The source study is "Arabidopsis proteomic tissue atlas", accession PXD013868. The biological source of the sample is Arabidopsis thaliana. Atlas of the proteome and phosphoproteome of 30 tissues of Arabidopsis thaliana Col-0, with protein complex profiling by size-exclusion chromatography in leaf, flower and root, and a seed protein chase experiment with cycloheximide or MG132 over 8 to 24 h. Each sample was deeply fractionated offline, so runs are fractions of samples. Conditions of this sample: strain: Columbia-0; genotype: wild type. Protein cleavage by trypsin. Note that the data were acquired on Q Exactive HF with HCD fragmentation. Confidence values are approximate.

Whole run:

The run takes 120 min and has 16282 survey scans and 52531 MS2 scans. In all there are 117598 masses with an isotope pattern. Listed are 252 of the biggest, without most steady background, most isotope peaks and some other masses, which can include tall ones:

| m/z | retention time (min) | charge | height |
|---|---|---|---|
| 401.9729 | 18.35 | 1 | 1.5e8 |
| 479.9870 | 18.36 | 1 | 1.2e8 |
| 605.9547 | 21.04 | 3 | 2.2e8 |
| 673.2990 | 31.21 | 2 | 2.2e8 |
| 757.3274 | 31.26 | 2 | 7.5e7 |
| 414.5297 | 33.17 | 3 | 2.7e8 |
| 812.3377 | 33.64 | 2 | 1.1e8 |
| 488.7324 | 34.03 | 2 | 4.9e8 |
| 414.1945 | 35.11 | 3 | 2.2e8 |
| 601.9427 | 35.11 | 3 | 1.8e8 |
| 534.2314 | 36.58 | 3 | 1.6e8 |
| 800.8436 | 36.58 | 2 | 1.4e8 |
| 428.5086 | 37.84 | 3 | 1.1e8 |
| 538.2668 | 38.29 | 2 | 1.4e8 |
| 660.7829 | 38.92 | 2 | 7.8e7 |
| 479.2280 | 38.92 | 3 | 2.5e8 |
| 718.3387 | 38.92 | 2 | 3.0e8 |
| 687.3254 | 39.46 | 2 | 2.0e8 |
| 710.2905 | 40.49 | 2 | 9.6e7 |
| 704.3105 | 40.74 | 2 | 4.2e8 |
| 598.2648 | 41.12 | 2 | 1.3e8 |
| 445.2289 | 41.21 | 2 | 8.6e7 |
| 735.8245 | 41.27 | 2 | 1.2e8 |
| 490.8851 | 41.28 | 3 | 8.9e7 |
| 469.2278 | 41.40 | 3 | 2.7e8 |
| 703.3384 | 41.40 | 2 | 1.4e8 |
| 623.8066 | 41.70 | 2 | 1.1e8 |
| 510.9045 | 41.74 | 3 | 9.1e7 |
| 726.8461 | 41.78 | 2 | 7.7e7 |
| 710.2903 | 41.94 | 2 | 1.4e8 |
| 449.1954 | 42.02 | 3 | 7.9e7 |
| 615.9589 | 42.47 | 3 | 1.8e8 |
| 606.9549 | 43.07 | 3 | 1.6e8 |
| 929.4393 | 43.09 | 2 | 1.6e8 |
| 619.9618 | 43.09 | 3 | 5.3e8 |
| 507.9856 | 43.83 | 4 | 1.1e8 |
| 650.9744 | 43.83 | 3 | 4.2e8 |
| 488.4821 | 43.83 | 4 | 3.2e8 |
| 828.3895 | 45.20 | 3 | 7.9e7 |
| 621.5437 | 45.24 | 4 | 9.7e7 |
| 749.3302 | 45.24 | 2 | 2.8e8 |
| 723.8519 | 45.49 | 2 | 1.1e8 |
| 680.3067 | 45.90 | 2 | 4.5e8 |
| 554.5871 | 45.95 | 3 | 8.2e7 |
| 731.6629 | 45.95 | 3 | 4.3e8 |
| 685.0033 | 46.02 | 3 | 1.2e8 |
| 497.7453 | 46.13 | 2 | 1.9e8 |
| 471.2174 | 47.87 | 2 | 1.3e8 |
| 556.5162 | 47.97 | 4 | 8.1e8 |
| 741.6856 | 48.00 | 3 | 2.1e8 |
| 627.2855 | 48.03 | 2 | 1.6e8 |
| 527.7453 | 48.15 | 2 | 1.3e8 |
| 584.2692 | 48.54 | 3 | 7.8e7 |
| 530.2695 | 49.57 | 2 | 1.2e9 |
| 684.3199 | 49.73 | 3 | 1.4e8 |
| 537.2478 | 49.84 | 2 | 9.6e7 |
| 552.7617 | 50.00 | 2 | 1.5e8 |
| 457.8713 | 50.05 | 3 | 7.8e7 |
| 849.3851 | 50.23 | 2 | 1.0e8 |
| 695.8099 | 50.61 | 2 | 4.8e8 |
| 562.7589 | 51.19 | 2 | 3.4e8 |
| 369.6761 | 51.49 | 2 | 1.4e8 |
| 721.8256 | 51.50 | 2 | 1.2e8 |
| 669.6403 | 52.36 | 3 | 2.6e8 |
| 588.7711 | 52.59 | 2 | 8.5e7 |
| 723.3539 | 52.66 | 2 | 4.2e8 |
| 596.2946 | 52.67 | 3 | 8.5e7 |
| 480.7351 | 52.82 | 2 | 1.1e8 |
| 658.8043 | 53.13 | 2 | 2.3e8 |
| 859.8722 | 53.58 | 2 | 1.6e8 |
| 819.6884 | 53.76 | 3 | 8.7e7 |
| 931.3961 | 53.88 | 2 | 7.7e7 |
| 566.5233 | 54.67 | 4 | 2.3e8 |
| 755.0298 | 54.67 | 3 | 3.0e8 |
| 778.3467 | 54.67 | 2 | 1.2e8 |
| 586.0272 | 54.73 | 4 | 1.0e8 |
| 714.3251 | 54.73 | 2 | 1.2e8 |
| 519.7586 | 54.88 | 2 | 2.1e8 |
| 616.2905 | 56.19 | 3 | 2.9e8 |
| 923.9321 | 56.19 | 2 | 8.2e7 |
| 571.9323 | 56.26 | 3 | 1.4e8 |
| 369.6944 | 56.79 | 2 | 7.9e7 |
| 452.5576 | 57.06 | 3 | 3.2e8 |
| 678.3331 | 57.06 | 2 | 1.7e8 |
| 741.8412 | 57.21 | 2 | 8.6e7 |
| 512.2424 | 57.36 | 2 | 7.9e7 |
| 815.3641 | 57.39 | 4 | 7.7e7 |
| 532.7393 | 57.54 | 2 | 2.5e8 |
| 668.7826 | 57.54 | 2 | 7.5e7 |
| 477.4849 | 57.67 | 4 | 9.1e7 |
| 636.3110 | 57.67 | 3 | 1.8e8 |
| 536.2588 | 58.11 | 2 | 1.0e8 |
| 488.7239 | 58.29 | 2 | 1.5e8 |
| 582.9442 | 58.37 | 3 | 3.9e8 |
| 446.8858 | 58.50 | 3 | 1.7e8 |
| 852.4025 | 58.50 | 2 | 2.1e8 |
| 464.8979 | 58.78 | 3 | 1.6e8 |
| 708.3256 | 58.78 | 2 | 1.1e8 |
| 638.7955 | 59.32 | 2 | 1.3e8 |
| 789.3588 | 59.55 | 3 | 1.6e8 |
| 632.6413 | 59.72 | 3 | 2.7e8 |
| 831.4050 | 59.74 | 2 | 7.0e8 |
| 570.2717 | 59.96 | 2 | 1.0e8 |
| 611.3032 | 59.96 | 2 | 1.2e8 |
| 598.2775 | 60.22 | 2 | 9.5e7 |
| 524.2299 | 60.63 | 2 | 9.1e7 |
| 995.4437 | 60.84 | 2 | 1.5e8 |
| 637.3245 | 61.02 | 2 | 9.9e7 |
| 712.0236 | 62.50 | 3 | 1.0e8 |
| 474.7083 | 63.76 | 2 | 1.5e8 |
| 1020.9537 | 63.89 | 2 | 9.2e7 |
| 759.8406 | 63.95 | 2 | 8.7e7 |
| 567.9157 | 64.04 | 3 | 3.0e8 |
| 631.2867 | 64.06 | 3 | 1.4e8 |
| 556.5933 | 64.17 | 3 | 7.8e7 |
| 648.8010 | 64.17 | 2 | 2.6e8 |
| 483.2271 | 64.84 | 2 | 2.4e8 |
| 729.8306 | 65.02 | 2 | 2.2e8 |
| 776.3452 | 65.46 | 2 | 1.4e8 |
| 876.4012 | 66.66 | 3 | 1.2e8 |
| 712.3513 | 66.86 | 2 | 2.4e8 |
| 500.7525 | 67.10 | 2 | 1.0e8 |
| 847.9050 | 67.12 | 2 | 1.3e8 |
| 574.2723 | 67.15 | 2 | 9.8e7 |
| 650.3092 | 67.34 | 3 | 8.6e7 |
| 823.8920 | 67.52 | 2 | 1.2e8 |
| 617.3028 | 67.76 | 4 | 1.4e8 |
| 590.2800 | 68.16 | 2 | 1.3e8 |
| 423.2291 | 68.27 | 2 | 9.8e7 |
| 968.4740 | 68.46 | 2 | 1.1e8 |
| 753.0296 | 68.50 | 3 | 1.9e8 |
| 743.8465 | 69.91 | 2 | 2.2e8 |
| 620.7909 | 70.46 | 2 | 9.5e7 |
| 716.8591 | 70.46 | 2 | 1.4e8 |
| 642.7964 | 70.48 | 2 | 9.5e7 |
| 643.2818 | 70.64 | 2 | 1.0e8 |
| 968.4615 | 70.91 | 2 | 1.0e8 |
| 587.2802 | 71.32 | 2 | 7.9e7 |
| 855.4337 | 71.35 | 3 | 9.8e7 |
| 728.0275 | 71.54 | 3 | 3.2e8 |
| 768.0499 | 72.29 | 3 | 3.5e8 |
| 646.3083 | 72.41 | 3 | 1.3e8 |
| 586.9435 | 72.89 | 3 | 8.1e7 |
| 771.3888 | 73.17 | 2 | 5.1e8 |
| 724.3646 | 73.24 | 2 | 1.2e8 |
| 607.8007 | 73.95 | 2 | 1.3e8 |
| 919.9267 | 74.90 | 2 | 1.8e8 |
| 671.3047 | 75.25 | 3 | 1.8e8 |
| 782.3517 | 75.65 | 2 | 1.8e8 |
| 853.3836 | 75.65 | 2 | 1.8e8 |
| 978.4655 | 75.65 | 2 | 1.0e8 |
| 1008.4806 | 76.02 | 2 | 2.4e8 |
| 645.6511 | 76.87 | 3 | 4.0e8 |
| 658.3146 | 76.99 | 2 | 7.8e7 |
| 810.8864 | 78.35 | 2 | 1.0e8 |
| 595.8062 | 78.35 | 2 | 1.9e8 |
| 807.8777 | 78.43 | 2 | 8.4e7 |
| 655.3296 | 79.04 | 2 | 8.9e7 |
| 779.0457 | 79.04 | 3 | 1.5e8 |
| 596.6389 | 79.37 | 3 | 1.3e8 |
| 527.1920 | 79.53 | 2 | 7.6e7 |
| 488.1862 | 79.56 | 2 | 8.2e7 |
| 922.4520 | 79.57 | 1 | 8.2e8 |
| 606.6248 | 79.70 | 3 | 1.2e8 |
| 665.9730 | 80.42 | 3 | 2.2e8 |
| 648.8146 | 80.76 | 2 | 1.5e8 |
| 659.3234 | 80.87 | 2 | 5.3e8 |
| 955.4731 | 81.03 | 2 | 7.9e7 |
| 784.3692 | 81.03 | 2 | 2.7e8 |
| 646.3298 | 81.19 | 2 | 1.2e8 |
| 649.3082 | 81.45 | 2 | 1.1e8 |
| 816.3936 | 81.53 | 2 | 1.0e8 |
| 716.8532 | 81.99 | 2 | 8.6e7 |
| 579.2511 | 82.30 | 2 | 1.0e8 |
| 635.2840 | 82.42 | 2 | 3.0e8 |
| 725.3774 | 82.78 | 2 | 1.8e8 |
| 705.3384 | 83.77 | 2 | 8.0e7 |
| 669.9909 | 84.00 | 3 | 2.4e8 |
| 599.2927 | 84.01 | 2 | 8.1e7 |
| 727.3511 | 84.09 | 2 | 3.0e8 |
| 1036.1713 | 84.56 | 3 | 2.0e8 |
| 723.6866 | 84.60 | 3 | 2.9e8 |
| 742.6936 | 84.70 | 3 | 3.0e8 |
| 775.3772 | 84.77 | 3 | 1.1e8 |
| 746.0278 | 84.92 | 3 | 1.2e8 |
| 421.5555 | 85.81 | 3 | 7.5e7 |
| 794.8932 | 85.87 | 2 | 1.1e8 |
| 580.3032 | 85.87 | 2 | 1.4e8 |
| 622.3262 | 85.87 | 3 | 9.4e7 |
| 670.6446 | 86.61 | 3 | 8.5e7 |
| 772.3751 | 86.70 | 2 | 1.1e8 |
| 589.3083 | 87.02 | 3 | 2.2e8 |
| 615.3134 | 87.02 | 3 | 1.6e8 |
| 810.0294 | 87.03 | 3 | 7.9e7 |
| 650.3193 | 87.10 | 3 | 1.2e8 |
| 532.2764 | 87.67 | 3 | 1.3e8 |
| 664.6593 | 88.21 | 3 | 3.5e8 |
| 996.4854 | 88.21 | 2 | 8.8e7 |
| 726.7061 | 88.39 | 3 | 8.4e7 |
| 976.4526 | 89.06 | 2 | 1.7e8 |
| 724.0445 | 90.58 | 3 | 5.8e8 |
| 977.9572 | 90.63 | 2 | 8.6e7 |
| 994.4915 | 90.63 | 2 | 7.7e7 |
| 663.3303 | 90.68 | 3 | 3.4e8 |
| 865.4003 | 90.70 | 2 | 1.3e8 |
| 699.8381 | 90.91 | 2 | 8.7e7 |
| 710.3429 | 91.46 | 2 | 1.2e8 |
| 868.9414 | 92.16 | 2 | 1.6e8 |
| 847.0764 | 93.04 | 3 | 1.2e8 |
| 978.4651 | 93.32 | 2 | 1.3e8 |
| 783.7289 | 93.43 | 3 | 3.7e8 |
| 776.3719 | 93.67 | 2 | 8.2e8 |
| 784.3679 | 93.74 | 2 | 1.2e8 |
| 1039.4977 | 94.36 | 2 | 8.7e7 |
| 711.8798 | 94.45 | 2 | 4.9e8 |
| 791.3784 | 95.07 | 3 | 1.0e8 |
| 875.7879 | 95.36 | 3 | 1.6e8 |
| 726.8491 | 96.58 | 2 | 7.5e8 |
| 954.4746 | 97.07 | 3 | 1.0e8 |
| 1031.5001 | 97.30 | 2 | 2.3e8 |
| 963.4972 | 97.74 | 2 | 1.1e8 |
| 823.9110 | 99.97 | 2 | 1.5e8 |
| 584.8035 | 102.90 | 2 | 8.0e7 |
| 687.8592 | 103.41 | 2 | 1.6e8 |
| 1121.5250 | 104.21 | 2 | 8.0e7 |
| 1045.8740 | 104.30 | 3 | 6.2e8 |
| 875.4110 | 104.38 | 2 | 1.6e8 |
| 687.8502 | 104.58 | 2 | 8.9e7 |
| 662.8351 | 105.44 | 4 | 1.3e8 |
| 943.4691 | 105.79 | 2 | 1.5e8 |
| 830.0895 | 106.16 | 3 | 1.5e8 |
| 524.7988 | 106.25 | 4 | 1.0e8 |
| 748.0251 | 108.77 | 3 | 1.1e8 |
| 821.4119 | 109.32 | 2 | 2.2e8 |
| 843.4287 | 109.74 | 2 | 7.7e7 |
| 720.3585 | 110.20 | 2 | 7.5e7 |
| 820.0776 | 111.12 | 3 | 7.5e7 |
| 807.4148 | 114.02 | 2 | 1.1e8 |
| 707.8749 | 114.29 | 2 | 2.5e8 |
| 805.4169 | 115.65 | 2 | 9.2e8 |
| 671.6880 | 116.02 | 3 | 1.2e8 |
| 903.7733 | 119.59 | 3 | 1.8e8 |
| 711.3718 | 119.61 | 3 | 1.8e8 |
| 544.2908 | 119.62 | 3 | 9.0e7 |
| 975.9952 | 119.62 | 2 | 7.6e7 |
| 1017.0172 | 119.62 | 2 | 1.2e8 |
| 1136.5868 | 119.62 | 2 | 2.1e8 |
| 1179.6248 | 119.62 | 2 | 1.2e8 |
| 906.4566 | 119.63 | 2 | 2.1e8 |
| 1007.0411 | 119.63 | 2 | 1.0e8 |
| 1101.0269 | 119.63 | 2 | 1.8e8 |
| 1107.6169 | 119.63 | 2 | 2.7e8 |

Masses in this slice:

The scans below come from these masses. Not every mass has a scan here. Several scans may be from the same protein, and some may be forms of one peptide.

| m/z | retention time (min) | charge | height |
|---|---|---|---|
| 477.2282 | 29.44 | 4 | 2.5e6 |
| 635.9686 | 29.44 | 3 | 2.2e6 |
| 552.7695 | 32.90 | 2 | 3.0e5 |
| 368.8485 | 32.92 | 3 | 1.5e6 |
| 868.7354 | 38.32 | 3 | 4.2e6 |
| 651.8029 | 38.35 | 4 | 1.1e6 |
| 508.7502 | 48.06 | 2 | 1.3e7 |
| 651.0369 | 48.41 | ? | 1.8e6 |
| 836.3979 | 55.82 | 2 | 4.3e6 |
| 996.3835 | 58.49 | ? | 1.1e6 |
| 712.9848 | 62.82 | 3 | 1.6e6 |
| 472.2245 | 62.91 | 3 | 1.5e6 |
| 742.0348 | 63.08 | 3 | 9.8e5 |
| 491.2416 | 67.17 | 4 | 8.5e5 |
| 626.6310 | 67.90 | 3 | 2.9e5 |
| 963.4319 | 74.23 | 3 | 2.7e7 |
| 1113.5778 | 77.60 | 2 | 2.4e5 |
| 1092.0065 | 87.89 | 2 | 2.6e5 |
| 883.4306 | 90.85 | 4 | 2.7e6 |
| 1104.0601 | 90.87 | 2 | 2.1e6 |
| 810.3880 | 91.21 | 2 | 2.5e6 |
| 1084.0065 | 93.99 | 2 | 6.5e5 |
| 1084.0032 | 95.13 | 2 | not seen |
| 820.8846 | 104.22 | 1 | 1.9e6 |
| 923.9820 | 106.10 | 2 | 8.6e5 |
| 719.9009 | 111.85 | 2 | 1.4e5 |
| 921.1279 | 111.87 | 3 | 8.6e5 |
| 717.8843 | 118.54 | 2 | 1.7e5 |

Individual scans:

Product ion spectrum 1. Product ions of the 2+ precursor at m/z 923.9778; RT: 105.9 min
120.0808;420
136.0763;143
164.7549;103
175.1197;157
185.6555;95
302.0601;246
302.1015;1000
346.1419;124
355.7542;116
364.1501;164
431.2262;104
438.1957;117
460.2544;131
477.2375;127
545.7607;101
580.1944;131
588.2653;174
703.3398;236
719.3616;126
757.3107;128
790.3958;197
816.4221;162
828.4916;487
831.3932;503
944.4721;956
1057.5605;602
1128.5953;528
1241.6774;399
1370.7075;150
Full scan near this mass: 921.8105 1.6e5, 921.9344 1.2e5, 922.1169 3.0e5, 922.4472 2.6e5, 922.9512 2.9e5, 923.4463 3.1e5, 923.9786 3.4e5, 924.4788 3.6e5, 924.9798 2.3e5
Matched peaks:
944.4721  y8
1057.5605  y9
1128.5953  y10
831.3932  y7
120.0808  imm. F
1241.6774  y11
703.3398  y6
790.3958  b7
588.2653  b5-H2O
364.1501  b3
175.1197  y1
1370.7075  y12
460.2544  y4
477.2375  b4
719.3616  b6
346.1419  b3-H2O
Match: ESFLELAILQNEGVER
ID confidence: 0.99
Protein: Histone-lysine N-methyltransferase ATX2 (ATX2, P0CB22)

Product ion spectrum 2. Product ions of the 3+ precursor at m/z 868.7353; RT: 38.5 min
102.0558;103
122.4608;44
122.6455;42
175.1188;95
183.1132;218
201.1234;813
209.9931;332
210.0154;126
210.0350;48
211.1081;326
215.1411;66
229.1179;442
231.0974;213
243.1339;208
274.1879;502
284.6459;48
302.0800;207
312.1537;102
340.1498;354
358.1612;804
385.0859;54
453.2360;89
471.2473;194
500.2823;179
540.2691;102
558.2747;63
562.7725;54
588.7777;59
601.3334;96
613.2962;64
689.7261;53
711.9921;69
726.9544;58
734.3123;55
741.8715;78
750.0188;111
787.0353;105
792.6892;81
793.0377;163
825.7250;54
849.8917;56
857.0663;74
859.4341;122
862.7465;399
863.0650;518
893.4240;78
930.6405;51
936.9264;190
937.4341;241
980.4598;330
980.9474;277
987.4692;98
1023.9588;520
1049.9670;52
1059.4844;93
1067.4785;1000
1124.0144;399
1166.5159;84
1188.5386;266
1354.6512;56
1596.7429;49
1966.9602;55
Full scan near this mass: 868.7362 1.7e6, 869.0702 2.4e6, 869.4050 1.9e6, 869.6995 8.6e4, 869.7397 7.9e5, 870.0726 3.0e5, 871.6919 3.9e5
Matched peaks:
1067.4785  y19 2+
201.1234  a2
358.1612  b3
1023.9588  y18 2+
863.0650  parent-NH3 3+
274.1879  y2
229.1179  b2
1124.0144  y20 2+
862.7465  parent-H2O 3+
340.1498  b3-H2O
980.4598  y17 2+
211.1081  b2-H2O
1188.5386  y21 2+
937.4341  y16 2+ isotope
231.0974  ET internal
243.1339  EL internal
471.2473  b4
936.9264  y16 2+
500.2823  y4
102.0558  a1
540.2691  b5-H2O
987.4692  y8
601.3334  y5
175.1188  y1
453.2360  b4-H2O
741.8715  y12 2+
893.4240  y15 2+
215.1411  EL-CO internal
613.2962  y10 2+
558.2747  b5
849.8917  y14 2+
825.7250  y22 3+
562.7725  y9 2+
Match: EVELSSSSSSEKETHQEETPEVR
ID confidence: 0.99
Protein: Hyperosmolality-gated Ca2+ permeable channel 1.8 (OSCA1.8, Q9FVQ5)

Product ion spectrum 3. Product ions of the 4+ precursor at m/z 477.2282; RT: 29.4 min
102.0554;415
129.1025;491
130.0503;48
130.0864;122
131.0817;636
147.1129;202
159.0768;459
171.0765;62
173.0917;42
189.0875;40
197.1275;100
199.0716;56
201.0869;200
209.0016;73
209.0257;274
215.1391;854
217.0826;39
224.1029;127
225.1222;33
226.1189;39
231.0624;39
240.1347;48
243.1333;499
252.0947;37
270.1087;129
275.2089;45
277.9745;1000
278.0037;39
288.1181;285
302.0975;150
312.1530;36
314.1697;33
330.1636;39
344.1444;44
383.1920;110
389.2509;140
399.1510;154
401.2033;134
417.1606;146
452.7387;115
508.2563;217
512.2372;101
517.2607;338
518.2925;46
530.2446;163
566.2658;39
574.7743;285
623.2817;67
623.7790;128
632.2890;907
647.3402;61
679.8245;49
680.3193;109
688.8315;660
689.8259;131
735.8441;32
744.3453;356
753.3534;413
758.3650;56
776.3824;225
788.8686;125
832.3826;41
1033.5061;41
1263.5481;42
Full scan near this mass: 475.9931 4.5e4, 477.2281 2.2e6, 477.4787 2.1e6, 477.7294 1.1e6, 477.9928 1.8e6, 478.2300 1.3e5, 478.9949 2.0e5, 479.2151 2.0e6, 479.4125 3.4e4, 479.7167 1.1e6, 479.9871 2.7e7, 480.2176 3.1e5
Matched peaks:
632.2890  y10 2+
215.1391  a2
688.8315  y11 2+
131.0817  SA-CO internal
243.1333  b2
129.1025  y1-H2O
159.0768  SA internal
102.0554  imm. E
753.3534  y12 2+
744.3453  y12-H2O 2+
517.2607  y8 2+
574.7743  y9 2+
288.1181  ESA internal
776.3824  y6
508.2563  y8-H2O 2+
147.1129  y1
201.0869  AE internal
530.2446  b5
417.1606  ESAE internal
389.2509  y3
401.2033  b4
270.1087  ESA-H2O internal
623.7790  y10-NH3 2+
788.8686  y13 2+
130.0864  y1-NH3
452.7387  y7 2+
383.1920  b4-H2O
680.3193  y11-NH3 2+
512.2372  b5-H2O
623.2817  y10-H2O 2+
647.3402  y5
199.0716  ES-H2O internal
758.3650  b7
679.8245  y11-H2O 2+
518.2925  y4
275.2089  y2
344.1444  LDD internal
173.0917  AE-CO internal
832.3826  y14 2+
1033.5061  y8
189.0875  ES-CO internal
217.0826  ES internal
330.1636  b3
231.0624  DD internal
566.2658  y9-NH3 2+
312.1530  b3-H2O
225.1222  b2-H2O
314.1697  AEL internal
Match: IESAELDDEKEEENKK
ID confidence: 0.99
Protein: Histone-lysine N-methyltransferase ATX2 (ATX2, P0CB22)

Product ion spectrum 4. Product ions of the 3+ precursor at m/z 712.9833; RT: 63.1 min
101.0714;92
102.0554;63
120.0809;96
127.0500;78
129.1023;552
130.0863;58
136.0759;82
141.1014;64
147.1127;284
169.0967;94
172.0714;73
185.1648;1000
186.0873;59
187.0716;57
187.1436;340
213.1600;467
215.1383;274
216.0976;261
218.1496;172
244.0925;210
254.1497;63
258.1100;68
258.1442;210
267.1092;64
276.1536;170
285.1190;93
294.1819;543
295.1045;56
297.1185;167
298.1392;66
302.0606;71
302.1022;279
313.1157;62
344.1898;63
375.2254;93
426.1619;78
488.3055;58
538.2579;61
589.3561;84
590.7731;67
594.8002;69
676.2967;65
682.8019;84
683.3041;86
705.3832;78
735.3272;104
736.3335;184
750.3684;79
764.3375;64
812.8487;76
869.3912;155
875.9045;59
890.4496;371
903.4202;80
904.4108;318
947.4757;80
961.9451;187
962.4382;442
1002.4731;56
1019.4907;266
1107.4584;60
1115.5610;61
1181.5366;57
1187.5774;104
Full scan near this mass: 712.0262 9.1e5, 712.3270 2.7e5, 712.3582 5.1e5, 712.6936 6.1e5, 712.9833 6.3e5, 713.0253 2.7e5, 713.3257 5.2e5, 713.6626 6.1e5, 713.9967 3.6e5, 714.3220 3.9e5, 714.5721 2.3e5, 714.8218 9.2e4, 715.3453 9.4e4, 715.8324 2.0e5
Matched peaks:
129.1023  y1-H2O
294.1819  y2
904.4108  y16 2+
147.1127  y1
120.0809  imm. F
683.3041  y11 2+ isotope
682.8019  y11 2+
136.0759  imm. Y
172.0714  b2
102.0554  imm. E
313.1157  b4-NH3
538.2579  y4
875.9045  y15 2+
130.0863  y1-NH3
Match: GNGTGGESIYGSKFEDEN[+0.9840]FK
ID confidence: 0.85
Protein: Peptidyl-prolyl cis-trans isomerase CYP19-3 (CYP19-3, Q38867)

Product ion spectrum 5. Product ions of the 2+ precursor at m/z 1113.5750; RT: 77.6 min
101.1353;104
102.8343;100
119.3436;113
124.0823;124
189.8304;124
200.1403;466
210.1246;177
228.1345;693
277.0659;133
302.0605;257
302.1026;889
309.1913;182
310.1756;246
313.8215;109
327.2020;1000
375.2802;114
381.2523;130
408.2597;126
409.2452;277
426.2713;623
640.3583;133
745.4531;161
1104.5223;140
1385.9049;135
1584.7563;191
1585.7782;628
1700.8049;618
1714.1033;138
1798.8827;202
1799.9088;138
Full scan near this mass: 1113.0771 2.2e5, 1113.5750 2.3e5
Matched peaks:
327.2020  b3
228.1345  b2
426.2713  b4
200.1403  a2
409.2452  b4-NH3
310.1756  b3-NH3
1798.8827  y15
1584.7563  y13
309.1913  b3-H2O
210.1246  b2-H2O
745.4531  y6
640.3583  b6
408.2597  b4-H2O
Match: QVVVVDPEAYTYDEEVIKK with an M+2 precursor
ID confidence: 0.90
Protein: DNA-directed RNA polymerases IV and V subunit 3B (NRPD3B, Q39212) (or a close relative)

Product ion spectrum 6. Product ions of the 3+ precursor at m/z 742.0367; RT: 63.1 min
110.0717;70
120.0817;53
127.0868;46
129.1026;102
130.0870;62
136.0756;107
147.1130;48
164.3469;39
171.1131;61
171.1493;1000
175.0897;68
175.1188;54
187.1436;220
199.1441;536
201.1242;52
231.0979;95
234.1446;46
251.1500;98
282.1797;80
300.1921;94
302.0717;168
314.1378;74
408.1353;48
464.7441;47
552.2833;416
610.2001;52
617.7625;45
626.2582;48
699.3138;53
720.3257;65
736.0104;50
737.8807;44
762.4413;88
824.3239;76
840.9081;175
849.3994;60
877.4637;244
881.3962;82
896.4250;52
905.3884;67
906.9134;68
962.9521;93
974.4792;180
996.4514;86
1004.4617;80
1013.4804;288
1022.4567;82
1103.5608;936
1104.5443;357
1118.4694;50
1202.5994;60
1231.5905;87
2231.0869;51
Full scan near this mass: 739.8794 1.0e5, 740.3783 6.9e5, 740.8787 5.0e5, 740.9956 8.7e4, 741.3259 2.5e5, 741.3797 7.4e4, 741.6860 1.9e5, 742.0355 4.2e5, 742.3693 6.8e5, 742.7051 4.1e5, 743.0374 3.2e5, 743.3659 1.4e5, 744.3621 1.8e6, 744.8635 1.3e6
Matched peaks:
171.1493  a2
1103.5608  y10
199.1441  b2
552.2833  y10 2+
1013.4804  y18 2+
877.4637  y8
136.0756  imm. Y
129.1026  y1-H2O
300.1921  b3
962.9521  y17 2+
762.4413  y7
282.1797  b3-H2O
1004.4617  b9-H2O
130.0870  y1-NH3
201.1242  VT internal
147.1130  y1
Match: VVTIDSYEDVPEN[+0.9840]SEASLKK
ID confidence: 0.90
Protein: Probable cysteine protease RD21B (RD21B, Q9FMH8)

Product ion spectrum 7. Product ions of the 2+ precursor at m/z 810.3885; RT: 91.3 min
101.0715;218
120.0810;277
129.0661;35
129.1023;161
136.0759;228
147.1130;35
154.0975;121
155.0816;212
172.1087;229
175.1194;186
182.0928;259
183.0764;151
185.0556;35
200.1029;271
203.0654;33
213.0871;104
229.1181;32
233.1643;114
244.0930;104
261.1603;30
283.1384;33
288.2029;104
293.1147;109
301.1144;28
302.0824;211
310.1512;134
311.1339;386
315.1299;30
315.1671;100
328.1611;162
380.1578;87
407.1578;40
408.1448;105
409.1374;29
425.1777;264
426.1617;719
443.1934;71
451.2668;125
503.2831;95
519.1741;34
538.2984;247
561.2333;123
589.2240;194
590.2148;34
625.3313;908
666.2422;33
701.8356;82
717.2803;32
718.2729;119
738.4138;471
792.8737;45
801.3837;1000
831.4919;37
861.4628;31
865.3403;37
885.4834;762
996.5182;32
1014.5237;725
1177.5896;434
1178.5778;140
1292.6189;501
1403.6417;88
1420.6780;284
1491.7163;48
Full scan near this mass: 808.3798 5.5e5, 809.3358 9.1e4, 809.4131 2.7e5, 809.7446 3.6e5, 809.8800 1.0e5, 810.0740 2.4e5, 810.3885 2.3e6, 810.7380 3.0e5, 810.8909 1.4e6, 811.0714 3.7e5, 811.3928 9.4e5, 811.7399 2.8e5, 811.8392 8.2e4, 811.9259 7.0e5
Matched peaks:
801.3837  parent-H2O 2+
625.3313  y5
885.4834  y7
1014.5237  y8
426.1617  b4-NH3
1292.6189  y10
738.4138  y6
1177.5896  y9
311.1339  b3-NH3
1420.6780  y11
120.0810  imm. F
200.1029  b2
425.1777  b4-H2O
182.0928  b2-H2O
538.2984  y4
172.1087  a2
136.0759  imm. Y
101.0715  a1
589.2240  b5-NH3
175.1194  y1
328.1611  b3
183.0764  b2-NH3
310.1512  b3-H2O
451.2668  y3
718.2729  b6-NH3
233.1643  FI-CO internal
293.1147  YE internal
288.2029  y2
244.0930  QD internal
1403.6417  y11-NH3
701.8356  y11-H2O 2+
443.1934  b4
1491.7163  y12
407.1578  QDY internal
865.3403  b7-NH3
717.2803  b6-H2O
996.5182  y8-H2O
315.1299  AQD internal
261.1603  FI internal
Match: QAQDYEFISSYLR
ID confidence: 0.99
Protein: Ankyrin repeat family protein (At2g24600, F4IPR3)

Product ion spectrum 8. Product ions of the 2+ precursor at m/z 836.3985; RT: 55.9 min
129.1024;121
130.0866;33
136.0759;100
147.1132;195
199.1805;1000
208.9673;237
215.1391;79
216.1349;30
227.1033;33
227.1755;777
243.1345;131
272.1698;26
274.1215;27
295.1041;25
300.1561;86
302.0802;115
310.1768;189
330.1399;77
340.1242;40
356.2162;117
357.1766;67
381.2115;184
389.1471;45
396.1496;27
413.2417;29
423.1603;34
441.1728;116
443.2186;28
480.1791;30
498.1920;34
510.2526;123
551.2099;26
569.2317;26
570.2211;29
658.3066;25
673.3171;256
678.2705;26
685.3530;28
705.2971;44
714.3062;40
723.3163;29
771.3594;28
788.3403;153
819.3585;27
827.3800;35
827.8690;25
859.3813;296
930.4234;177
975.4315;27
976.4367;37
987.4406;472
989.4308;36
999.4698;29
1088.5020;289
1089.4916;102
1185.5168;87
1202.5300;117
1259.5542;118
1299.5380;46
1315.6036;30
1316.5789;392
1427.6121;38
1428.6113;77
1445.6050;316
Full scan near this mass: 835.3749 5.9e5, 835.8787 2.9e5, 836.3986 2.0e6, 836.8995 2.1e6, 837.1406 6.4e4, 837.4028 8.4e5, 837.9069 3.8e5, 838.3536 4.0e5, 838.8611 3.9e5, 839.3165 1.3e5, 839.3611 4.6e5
Matched peaks:
199.1805  a2
227.1755  b2
987.4406  y9
1316.5789  y13
1445.6050  y14
859.3813  y7
1088.5020  y10
673.3171  y5
147.1132  y1
310.1768  y2
381.2115  y3
930.4234  y8
788.3403  y6
243.1345  LE internal
510.2526  y4
129.1024  y1-H2O
1259.5542  y12
356.2162  b3
1202.5300  y11
136.0759  imm. Y
1185.5168  y11-NH3
300.1561  LEG internal
215.1391  LE-CO internal
330.1399  GGNT internal
1428.6113  y14-NH3
357.1766  LEGG internal
1299.5380  y13-NH3
714.3062  y14-H2O 2+
1427.6121  y14-H2O
827.3800  parent-H2O 2+
130.0866  y1-NH3
413.2417  b4
999.4698  b11
723.3163  y14 2+
685.3530  b7
827.8690  parent-NH3 2+
Match: ILEGGNTGAADYEAYK
ID confidence: 0.99
Protein: Poly(A)-specific ribonuclease PARN (PARN, Q9LG26)

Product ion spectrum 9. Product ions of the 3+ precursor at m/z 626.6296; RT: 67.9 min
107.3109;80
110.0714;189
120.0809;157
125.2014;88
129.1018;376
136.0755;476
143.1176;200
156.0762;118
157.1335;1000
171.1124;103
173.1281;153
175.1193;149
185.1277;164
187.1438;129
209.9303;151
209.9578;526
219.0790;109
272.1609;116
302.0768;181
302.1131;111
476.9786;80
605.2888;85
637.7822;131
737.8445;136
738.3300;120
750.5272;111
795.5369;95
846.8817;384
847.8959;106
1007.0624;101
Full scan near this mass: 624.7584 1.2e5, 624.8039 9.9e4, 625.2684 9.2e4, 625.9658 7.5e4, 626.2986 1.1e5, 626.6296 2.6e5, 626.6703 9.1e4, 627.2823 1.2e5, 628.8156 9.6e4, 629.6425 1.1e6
Matched peaks:
157.1335  a2
846.8817  y14 2+
110.0714  imm. H
185.1277  b2
175.1193  y1
737.8445  y12 2+
272.1609  b3
Match: AISMSLEM[+15.9949]EEHESVLR with an M+1 precursor
ID confidence: 0.85
Protein: Plant UBX domain-containing protein 9 (PUX9, Q4V3D3)

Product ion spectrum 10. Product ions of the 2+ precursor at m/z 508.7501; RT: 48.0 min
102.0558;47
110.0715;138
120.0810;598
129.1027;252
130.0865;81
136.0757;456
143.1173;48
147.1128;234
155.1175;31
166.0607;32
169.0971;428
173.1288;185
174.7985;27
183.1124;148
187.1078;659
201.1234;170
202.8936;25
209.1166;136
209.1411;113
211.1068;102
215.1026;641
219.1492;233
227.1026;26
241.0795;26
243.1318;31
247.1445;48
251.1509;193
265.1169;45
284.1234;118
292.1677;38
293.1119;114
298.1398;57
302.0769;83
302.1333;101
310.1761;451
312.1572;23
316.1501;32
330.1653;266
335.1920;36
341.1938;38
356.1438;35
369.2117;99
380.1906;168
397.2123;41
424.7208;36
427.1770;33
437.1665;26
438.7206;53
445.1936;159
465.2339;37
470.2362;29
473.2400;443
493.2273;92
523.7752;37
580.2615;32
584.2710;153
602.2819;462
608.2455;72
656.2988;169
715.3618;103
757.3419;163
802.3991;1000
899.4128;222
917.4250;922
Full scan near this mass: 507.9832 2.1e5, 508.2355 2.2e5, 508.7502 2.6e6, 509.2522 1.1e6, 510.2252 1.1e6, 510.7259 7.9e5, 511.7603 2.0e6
Matched peaks:
802.3991  y6
917.4250  y7
187.1078  a2
215.1026  b2
602.2819  y4
136.0757  imm. Y
310.1761  y2
473.2400  y3
330.1653  SIE internal
129.1027  y1-H2O
147.1128  y1
899.4128  y7-H2O
173.1288  SI-CO internal
201.1234  SI internal
445.1936  DSIE internal
584.2710  y4-H2O
183.1124  SI-H2O internal
284.1234  b3-H2O
293.1119  EY internal
715.3618  y5
302.1333  b3
493.2273  SIEY internal
130.0865  y1-NH3
298.1398  DSI-H2O internal
102.0558  imm. E
265.1169  EY-CO internal
397.2123  b4-H2O
292.1677  y2-H2O
316.1501  DSI internal
243.1318  IE internal
312.1572  SIE-H2O internal
Match: VDSIEYYK
ID confidence: 0.99
Protein: Hyperosmolality-gated Ca2+ permeable channel 1.8 (OSCA1.8, Q9FVQ5)

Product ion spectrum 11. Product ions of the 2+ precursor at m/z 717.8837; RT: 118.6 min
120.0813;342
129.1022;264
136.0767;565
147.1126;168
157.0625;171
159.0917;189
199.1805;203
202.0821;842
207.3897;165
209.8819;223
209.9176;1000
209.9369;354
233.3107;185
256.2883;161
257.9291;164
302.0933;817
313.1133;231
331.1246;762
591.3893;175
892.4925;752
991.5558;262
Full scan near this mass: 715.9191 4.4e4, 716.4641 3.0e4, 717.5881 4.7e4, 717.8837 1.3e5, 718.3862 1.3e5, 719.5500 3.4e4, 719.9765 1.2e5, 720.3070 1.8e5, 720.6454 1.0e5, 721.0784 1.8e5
Matched peaks:
202.0821  b2
331.1246  b3
892.4925  y7
120.0813  imm. F
129.1022  y1-H2O
991.5558  y8
313.1133  b3-H2O
159.0917  imm. W
591.3893  y5
147.1126  y1
Match: NSELVWDFLALK
ID confidence: 0.99
Protein: Poly(A)-specific ribonuclease PARN (PARN, Q9LG26)

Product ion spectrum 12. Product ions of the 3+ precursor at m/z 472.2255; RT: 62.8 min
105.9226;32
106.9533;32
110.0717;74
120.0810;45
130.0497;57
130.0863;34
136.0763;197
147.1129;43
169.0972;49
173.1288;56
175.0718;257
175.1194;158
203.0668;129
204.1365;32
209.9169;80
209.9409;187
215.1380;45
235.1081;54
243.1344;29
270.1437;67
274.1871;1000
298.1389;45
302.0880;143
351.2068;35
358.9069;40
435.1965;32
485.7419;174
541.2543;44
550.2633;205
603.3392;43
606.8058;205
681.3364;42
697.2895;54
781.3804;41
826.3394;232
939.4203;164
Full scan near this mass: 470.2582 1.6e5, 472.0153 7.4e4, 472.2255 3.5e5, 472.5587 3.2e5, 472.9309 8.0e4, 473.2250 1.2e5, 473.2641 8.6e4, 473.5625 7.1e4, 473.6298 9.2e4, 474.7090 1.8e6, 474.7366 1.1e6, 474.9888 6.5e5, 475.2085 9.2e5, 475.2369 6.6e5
Matched peaks:
274.1871  y2
175.0718  a2
550.2633  y8 2+
606.8058  y9 2+
136.0763  imm. Y
485.7419  y7 2+
175.1194  y1
203.0668  b2
215.1380  LE-CO internal
298.1389  b3-H2O
120.0810  imm. F
541.2543  y8-H2O 2+
435.1965  DRY internal
243.1344  LE internal
Match: DSLEFDRYDVR
ID confidence: 0.99
Protein: Poly(A)-specific ribonuclease PARN (PARN, Q9LG26)

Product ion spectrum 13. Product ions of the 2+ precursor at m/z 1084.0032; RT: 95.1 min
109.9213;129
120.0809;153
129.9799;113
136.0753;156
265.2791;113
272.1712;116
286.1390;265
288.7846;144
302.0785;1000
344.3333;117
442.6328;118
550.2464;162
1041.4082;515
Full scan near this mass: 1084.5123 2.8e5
Matched peaks:
1041.4082  y10
286.1390  b3
550.2464  y5
Match: LGDLSIDVEALGESSMSNSDK
ID confidence: 0.60
Protein: Probable protein arginine N-methyltransferase 3 (PRMT3, Q0WVD6), if the peptide is right

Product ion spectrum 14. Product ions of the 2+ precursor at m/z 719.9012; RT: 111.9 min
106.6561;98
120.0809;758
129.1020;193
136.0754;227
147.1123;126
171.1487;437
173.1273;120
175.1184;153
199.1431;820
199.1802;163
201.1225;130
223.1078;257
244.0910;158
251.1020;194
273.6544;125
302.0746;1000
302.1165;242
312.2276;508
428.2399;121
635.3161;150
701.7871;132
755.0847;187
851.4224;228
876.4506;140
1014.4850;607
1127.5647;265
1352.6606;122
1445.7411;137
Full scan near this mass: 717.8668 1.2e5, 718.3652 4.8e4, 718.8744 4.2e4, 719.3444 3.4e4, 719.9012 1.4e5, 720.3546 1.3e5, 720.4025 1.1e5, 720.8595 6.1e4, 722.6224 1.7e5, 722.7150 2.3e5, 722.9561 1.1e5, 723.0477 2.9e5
Matched peaks:
199.1431  b2
120.0809  imm. F
1014.4850  y8
312.2276  b3
171.1487  a2
1127.5647  y9
851.4224  y7
136.0754  imm. Y
175.1184  y1
Match: VVIIYDLFVDSR
ID confidence: 0.90
Protein: Uncharacterized protein (Q9LHM0)

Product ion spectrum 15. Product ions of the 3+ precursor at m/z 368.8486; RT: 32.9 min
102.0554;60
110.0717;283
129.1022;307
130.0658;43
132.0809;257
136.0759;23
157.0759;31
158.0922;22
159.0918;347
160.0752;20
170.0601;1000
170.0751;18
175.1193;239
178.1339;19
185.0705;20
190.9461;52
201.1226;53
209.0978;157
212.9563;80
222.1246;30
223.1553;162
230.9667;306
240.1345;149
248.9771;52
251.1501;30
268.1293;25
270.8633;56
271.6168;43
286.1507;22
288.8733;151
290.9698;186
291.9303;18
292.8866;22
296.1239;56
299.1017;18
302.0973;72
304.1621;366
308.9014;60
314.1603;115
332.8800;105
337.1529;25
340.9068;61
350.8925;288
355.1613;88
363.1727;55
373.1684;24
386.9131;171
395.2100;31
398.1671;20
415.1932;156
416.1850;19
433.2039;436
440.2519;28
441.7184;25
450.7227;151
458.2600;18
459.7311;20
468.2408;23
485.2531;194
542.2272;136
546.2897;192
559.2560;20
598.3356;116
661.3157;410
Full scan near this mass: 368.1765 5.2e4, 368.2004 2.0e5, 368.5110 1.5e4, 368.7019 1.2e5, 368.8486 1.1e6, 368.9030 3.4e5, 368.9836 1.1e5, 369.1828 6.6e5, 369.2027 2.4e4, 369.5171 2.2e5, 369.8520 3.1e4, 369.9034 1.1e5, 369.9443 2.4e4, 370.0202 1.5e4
Matched peaks:
433.2039  y3
661.3157  y5
304.1621  y2
159.0918  imm. W
175.1193  y1
546.2897  y4
415.1932  y3-H2O
450.7227  y7-H2O 2+
542.2272  b4-NH3
102.0554  imm. E
363.1727  parent-NH3 3+
271.6168  b4-NH3 2+
395.2100  y6 2+
158.0922  y1-NH3
286.1507  y2-H2O
459.7311  y7 2+
559.2560  b4
Match: WEKDIEER
ID confidence: 0.99
Protein: hypothetical protein (AN1_LOCUS26742, A0A654GF01)

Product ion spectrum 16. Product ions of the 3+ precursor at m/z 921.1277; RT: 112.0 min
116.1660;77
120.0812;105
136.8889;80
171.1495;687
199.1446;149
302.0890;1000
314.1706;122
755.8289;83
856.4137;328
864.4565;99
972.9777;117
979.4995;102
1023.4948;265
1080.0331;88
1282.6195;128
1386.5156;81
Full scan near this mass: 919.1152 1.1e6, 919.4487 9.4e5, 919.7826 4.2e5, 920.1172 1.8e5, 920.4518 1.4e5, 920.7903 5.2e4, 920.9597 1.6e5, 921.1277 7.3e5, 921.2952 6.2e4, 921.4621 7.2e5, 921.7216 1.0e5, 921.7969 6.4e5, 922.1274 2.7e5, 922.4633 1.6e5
Matched peaks:
171.1495  a2
1023.4948  y18 2+
199.1446  b2
314.1706  b3
972.9777  y17 2+
120.0812  imm. F
979.4995  y8
1080.0331  y19 2+
Match: VVDSTTITASFDETTTLDDVDKLFK
ID confidence: 0.90
Protein: Glycine dehydrogenase (decarboxylating) 1, mitochondrial (GLDP1, Q94B78)

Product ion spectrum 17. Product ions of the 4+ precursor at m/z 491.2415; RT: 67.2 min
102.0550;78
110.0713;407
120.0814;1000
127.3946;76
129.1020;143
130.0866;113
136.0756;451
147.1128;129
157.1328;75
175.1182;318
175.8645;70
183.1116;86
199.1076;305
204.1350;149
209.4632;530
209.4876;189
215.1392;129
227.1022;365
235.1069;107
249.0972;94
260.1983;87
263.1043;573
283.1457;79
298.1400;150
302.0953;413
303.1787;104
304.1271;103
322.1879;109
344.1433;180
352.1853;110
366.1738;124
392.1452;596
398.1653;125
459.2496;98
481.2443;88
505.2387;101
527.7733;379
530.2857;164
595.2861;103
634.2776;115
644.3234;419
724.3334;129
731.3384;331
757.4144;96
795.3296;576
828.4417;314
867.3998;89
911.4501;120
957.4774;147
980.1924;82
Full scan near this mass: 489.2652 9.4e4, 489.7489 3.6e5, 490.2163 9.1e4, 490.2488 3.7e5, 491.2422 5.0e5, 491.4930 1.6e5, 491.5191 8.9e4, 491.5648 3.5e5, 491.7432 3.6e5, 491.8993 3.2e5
Matched peaks:
120.0814  imm. F
795.3296  b7
644.3234  y5
110.0713  imm. H
527.7733  y9 2+
227.1022  PE internal
175.1182  y1
828.4417  y7
199.1076  PE-CO internal
530.2857  y4
298.1400  PEA internal
957.4774  y8
215.1392  a2
398.1653  b7 2+
352.1853  y9 3+
322.1879  y2
459.2496  y3
757.4144  y6
102.0550  imm. E
Match: LEEHGNN[+0.9840]LPEAINAHFR
ID confidence: 0.60
Lower-ranked matches: LEEHGN[+0.9840]NLPEAINAHFR - 0.30
Protein: Plant UBX domain-containing protein 9 (PUX9, Q4V3D3)

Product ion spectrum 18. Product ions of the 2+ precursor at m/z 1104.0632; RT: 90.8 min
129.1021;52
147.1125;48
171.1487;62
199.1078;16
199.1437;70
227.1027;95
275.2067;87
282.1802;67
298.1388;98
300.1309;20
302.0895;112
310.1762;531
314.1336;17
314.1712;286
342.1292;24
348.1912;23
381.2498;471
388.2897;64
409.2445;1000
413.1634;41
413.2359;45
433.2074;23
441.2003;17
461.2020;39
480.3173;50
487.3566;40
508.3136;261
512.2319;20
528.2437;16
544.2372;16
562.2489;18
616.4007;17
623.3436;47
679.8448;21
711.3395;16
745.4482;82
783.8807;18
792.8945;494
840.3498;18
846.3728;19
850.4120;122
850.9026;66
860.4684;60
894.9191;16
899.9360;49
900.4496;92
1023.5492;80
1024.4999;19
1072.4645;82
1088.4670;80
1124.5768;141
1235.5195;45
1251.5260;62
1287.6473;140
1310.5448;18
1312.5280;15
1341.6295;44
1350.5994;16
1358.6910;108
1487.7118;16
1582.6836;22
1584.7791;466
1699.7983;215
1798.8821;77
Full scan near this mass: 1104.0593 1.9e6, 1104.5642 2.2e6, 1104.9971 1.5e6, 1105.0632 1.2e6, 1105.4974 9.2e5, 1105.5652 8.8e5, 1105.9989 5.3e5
Matched peaks:
409.2445  b4
310.1762  b3
792.8945  y13 2+
381.2498  a4
1584.7791  y13
314.1712  VVD internal
508.3136  b5
1699.7983  y14
1124.5768  y9
1287.6473  y10
850.4120  y14 2+
1358.6910  y11
298.1388  PEA internal
227.1027  PE internal
275.2067  y2
745.4482  y6
1023.5492  y8
1798.8821  y15
199.1437  VV internal
282.1802  a3
388.2897  y3
171.1487  VV-CO internal
860.4684  y7
129.1021  y1-H2O
480.3173  a5
899.9360  y15 2+
147.1125  y1
623.3436  b6
413.1634  DPEA internal
487.3566  y4
461.2020  PEAY internal
342.1292  DPE internal
679.8448  y11 2+
562.2489  PEAYT internal
783.8807  y13-H2O 2+
616.4007  y5
441.2003  VDPE internal
199.1078  PE-CO internal
1487.7118  y12
Match: [-17.0265]-QVVVVDPEAYTYDEEVIKK
ID confidence: 0.99
Protein: DNA-directed RNA polymerases IV and V subunit 3B (NRPD3B, Q39212) (or a close relative)

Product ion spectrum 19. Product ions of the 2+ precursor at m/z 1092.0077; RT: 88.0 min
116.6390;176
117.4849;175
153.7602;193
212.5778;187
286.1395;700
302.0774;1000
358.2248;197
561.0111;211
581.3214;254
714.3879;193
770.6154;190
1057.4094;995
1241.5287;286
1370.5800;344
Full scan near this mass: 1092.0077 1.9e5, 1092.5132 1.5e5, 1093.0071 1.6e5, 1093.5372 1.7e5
Matched peaks:
1057.4094  y10
286.1395  b3
1370.5800  y13
1241.5287  y12
581.3214  b6-H2O
Match: LGDLSIDVEALGESSM[+15.9949]SNSDK
ID confidence: 0.60
Protein: Probable protein arginine N-methyltransferase 3 (PRMT3, Q0WVD6), if the peptide is right

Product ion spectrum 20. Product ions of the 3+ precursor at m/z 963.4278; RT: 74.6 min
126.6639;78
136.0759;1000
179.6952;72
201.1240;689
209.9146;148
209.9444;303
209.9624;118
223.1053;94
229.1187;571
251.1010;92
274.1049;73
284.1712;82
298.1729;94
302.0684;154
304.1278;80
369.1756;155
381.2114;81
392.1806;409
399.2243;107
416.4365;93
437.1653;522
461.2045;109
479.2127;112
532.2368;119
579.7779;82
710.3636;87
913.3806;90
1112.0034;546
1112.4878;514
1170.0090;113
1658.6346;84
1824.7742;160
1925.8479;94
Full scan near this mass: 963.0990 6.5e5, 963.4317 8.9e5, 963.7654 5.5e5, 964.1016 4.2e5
Matched peaks:
136.0759  imm. Y
201.1240  a2
229.1187  b2
1112.0034  y21 2+
437.1653  YSAD internal
392.1806  b3
1824.7742  y17
532.2368  b5-H2O
479.2127  b4
461.2045  b4-H2O
399.2243  PTVT internal
1925.8479  y18
223.1053  YS-CO internal
298.1729  PTV internal
251.1010  YS internal
284.1712  y2
274.1049  SAD internal
Match: DLYSADPTVTPVDFTSNSSTSDSSEHK with an M+1 precursor
ID confidence: 0.70
Lower-ranked matches: DLYSADPTVTPVDFTSN[+0.9840]SSTSDSSEHK - 0.15
Deamidation and a 13C precursor both add about 1 Da.
Protein: DNA-directed RNA polymerases IV and V subunit 3B (NRPD3B, Q39212)

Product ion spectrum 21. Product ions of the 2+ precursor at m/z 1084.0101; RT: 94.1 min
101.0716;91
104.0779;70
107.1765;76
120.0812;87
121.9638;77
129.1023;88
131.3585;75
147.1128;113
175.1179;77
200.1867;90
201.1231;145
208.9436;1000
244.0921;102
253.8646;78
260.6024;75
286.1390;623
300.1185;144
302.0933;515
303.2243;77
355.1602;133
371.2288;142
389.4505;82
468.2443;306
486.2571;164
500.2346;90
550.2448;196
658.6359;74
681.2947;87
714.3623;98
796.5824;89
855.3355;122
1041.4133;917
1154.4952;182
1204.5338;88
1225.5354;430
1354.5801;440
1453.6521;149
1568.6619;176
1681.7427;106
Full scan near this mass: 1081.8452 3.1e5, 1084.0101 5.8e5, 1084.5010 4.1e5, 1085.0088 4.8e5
Matched peaks:
1041.4133  y10
286.1390  b3
1354.5801  y13
1225.5354  y12
468.2443  b5-H2O
550.2448  y5
1154.4952  y11
1568.6619  y15
486.2571  b5
1453.6521  y14
201.1231  LS internal
855.3355  y8
147.1128  y1
1681.7427  y16
714.3623  b7
129.1023  y1-H2O
681.2947  y6
Match: LGDLSIDVEALGESSMSNSDK
ID confidence: 0.99
Protein: Probable protein arginine N-methyltransferase 3 (PRMT3, Q0WVD6)

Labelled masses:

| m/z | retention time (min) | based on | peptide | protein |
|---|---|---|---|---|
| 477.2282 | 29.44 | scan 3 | IESAELDDEKEEENKK | ATX2 |
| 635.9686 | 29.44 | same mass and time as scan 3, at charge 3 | IESAELDDEKEEENKK | ATX2 |
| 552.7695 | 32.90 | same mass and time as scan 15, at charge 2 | WEKDIEER | hypothetical protein (A0A654GF01) |
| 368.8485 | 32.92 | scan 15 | WEKDIEER | hypothetical protein (A0A654GF01) |
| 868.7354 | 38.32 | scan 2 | EVELSSSSSSEKETHQEETPEVR | OSCA1.8 |
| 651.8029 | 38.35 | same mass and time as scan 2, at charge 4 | EVELSSSSSSEKETHQEETPEVR | OSCA1.8 |
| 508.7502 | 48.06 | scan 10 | VDSIEYYK | OSCA1.8 |
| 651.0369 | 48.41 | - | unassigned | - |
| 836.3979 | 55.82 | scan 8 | ILEGGNTGAADYEAYK | PARN |
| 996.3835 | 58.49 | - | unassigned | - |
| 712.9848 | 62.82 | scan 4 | GNGTGGESIYGSKFEDEN[+0.9840]FK | CYP19-3 |
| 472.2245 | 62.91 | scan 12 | DSLEFDRYDVR | PARN |
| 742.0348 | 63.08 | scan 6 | VVTIDSYEDVPEN[+0.9840]SEASLKK | RD21B |
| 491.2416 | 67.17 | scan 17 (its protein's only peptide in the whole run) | LEEHGNN[+0.9840]LPEAINAHFR (uncertain) | PUX9 (rests on one peptide) |
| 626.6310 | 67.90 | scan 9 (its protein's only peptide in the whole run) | AISMSLEM[+15.9949]EEHESVLR with an M+1 precursor | PUX9 (rests on one peptide) |
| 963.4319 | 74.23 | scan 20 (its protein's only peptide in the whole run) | DLYSADPTVTPVDFTSNSSTSDSSEHK with an M+1 precursor (uncertain) | NRPD3B (rests on one peptide) |
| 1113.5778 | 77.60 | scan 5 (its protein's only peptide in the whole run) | QVVVVDPEAYTYDEEVIKK with an M+2 precursor | NRPD3B (or a close relative) (rests on one peptide) |
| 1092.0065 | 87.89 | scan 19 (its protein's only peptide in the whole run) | LGDLSIDVEALGESSM[+15.9949]SNSDK (uncertain) | PRMT3, if the peptide is right (rests on one peptide) |
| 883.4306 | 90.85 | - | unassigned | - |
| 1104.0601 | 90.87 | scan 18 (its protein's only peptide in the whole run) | [-17.0265]-QVVVVDPEAYTYDEEVIKK | NRPD3B (or a close relative) (rests on one peptide) |
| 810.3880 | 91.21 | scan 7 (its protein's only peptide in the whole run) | QAQDYEFISSYLR | Ankyrin repeat family protein (F4IPR3) (rests on one peptide) |
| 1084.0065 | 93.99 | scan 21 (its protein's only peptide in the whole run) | LGDLSIDVEALGESSMSNSDK | PRMT3 (rests on one peptide) |
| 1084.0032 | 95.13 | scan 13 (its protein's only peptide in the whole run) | LGDLSIDVEALGESSMSNSDK (uncertain) | PRMT3, if the peptide is right (rests on one peptide) |
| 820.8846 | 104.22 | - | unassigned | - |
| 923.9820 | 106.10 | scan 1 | ESFLELAILQNEGVER | ATX2 |
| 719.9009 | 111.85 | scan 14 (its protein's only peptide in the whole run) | VVIIYDLFVDSR | Uncharacterized protein (Q9LHM0) (rests on one peptide) |
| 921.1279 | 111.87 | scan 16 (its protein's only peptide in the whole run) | VVDSTTITASFDETTTLDDVDKLFK | GLDP1 (rests on one peptide) |
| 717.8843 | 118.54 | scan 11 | NSELVWDFLALK | PARN |

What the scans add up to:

- Scans 1 and 3: 2 peptides of Histone-lysine N-methyltransferase ATX2 (ATX2, P0CB22). These scans cover residues 98-113 and 120-135 of its 1083 residues.
- Scans 2 and 10: 2 peptides of Hyperosmolality-gated Ca2+ permeable channel 1.8 (OSCA1.8, Q9FVQ5). These scans cover residues 287-294 and 722-744 of its 806 residues.
- Scans 5, 18 and 20: 2 peptides of DNA-directed RNA polymerases IV and V subunit 3B (NRPD3B, Q39212). These scans cover residues 124-150 and 229-247 of its 319 residues. 1 of the peptides could also come from a close relative.
- Scans 8, 11 and 12: 3 peptides of Poly(A)-specific ribonuclease PARN (PARN, Q9LG26). These scans cover residues 79-89, 577-588 and 607-622 of its 689 residues.
- Scans 9 and 17: 2 peptides of Plant UBX domain-containing protein 9 (PUX9, Q4V3D3). These scans cover residues 27-43 and 239-254 of its 469 residues.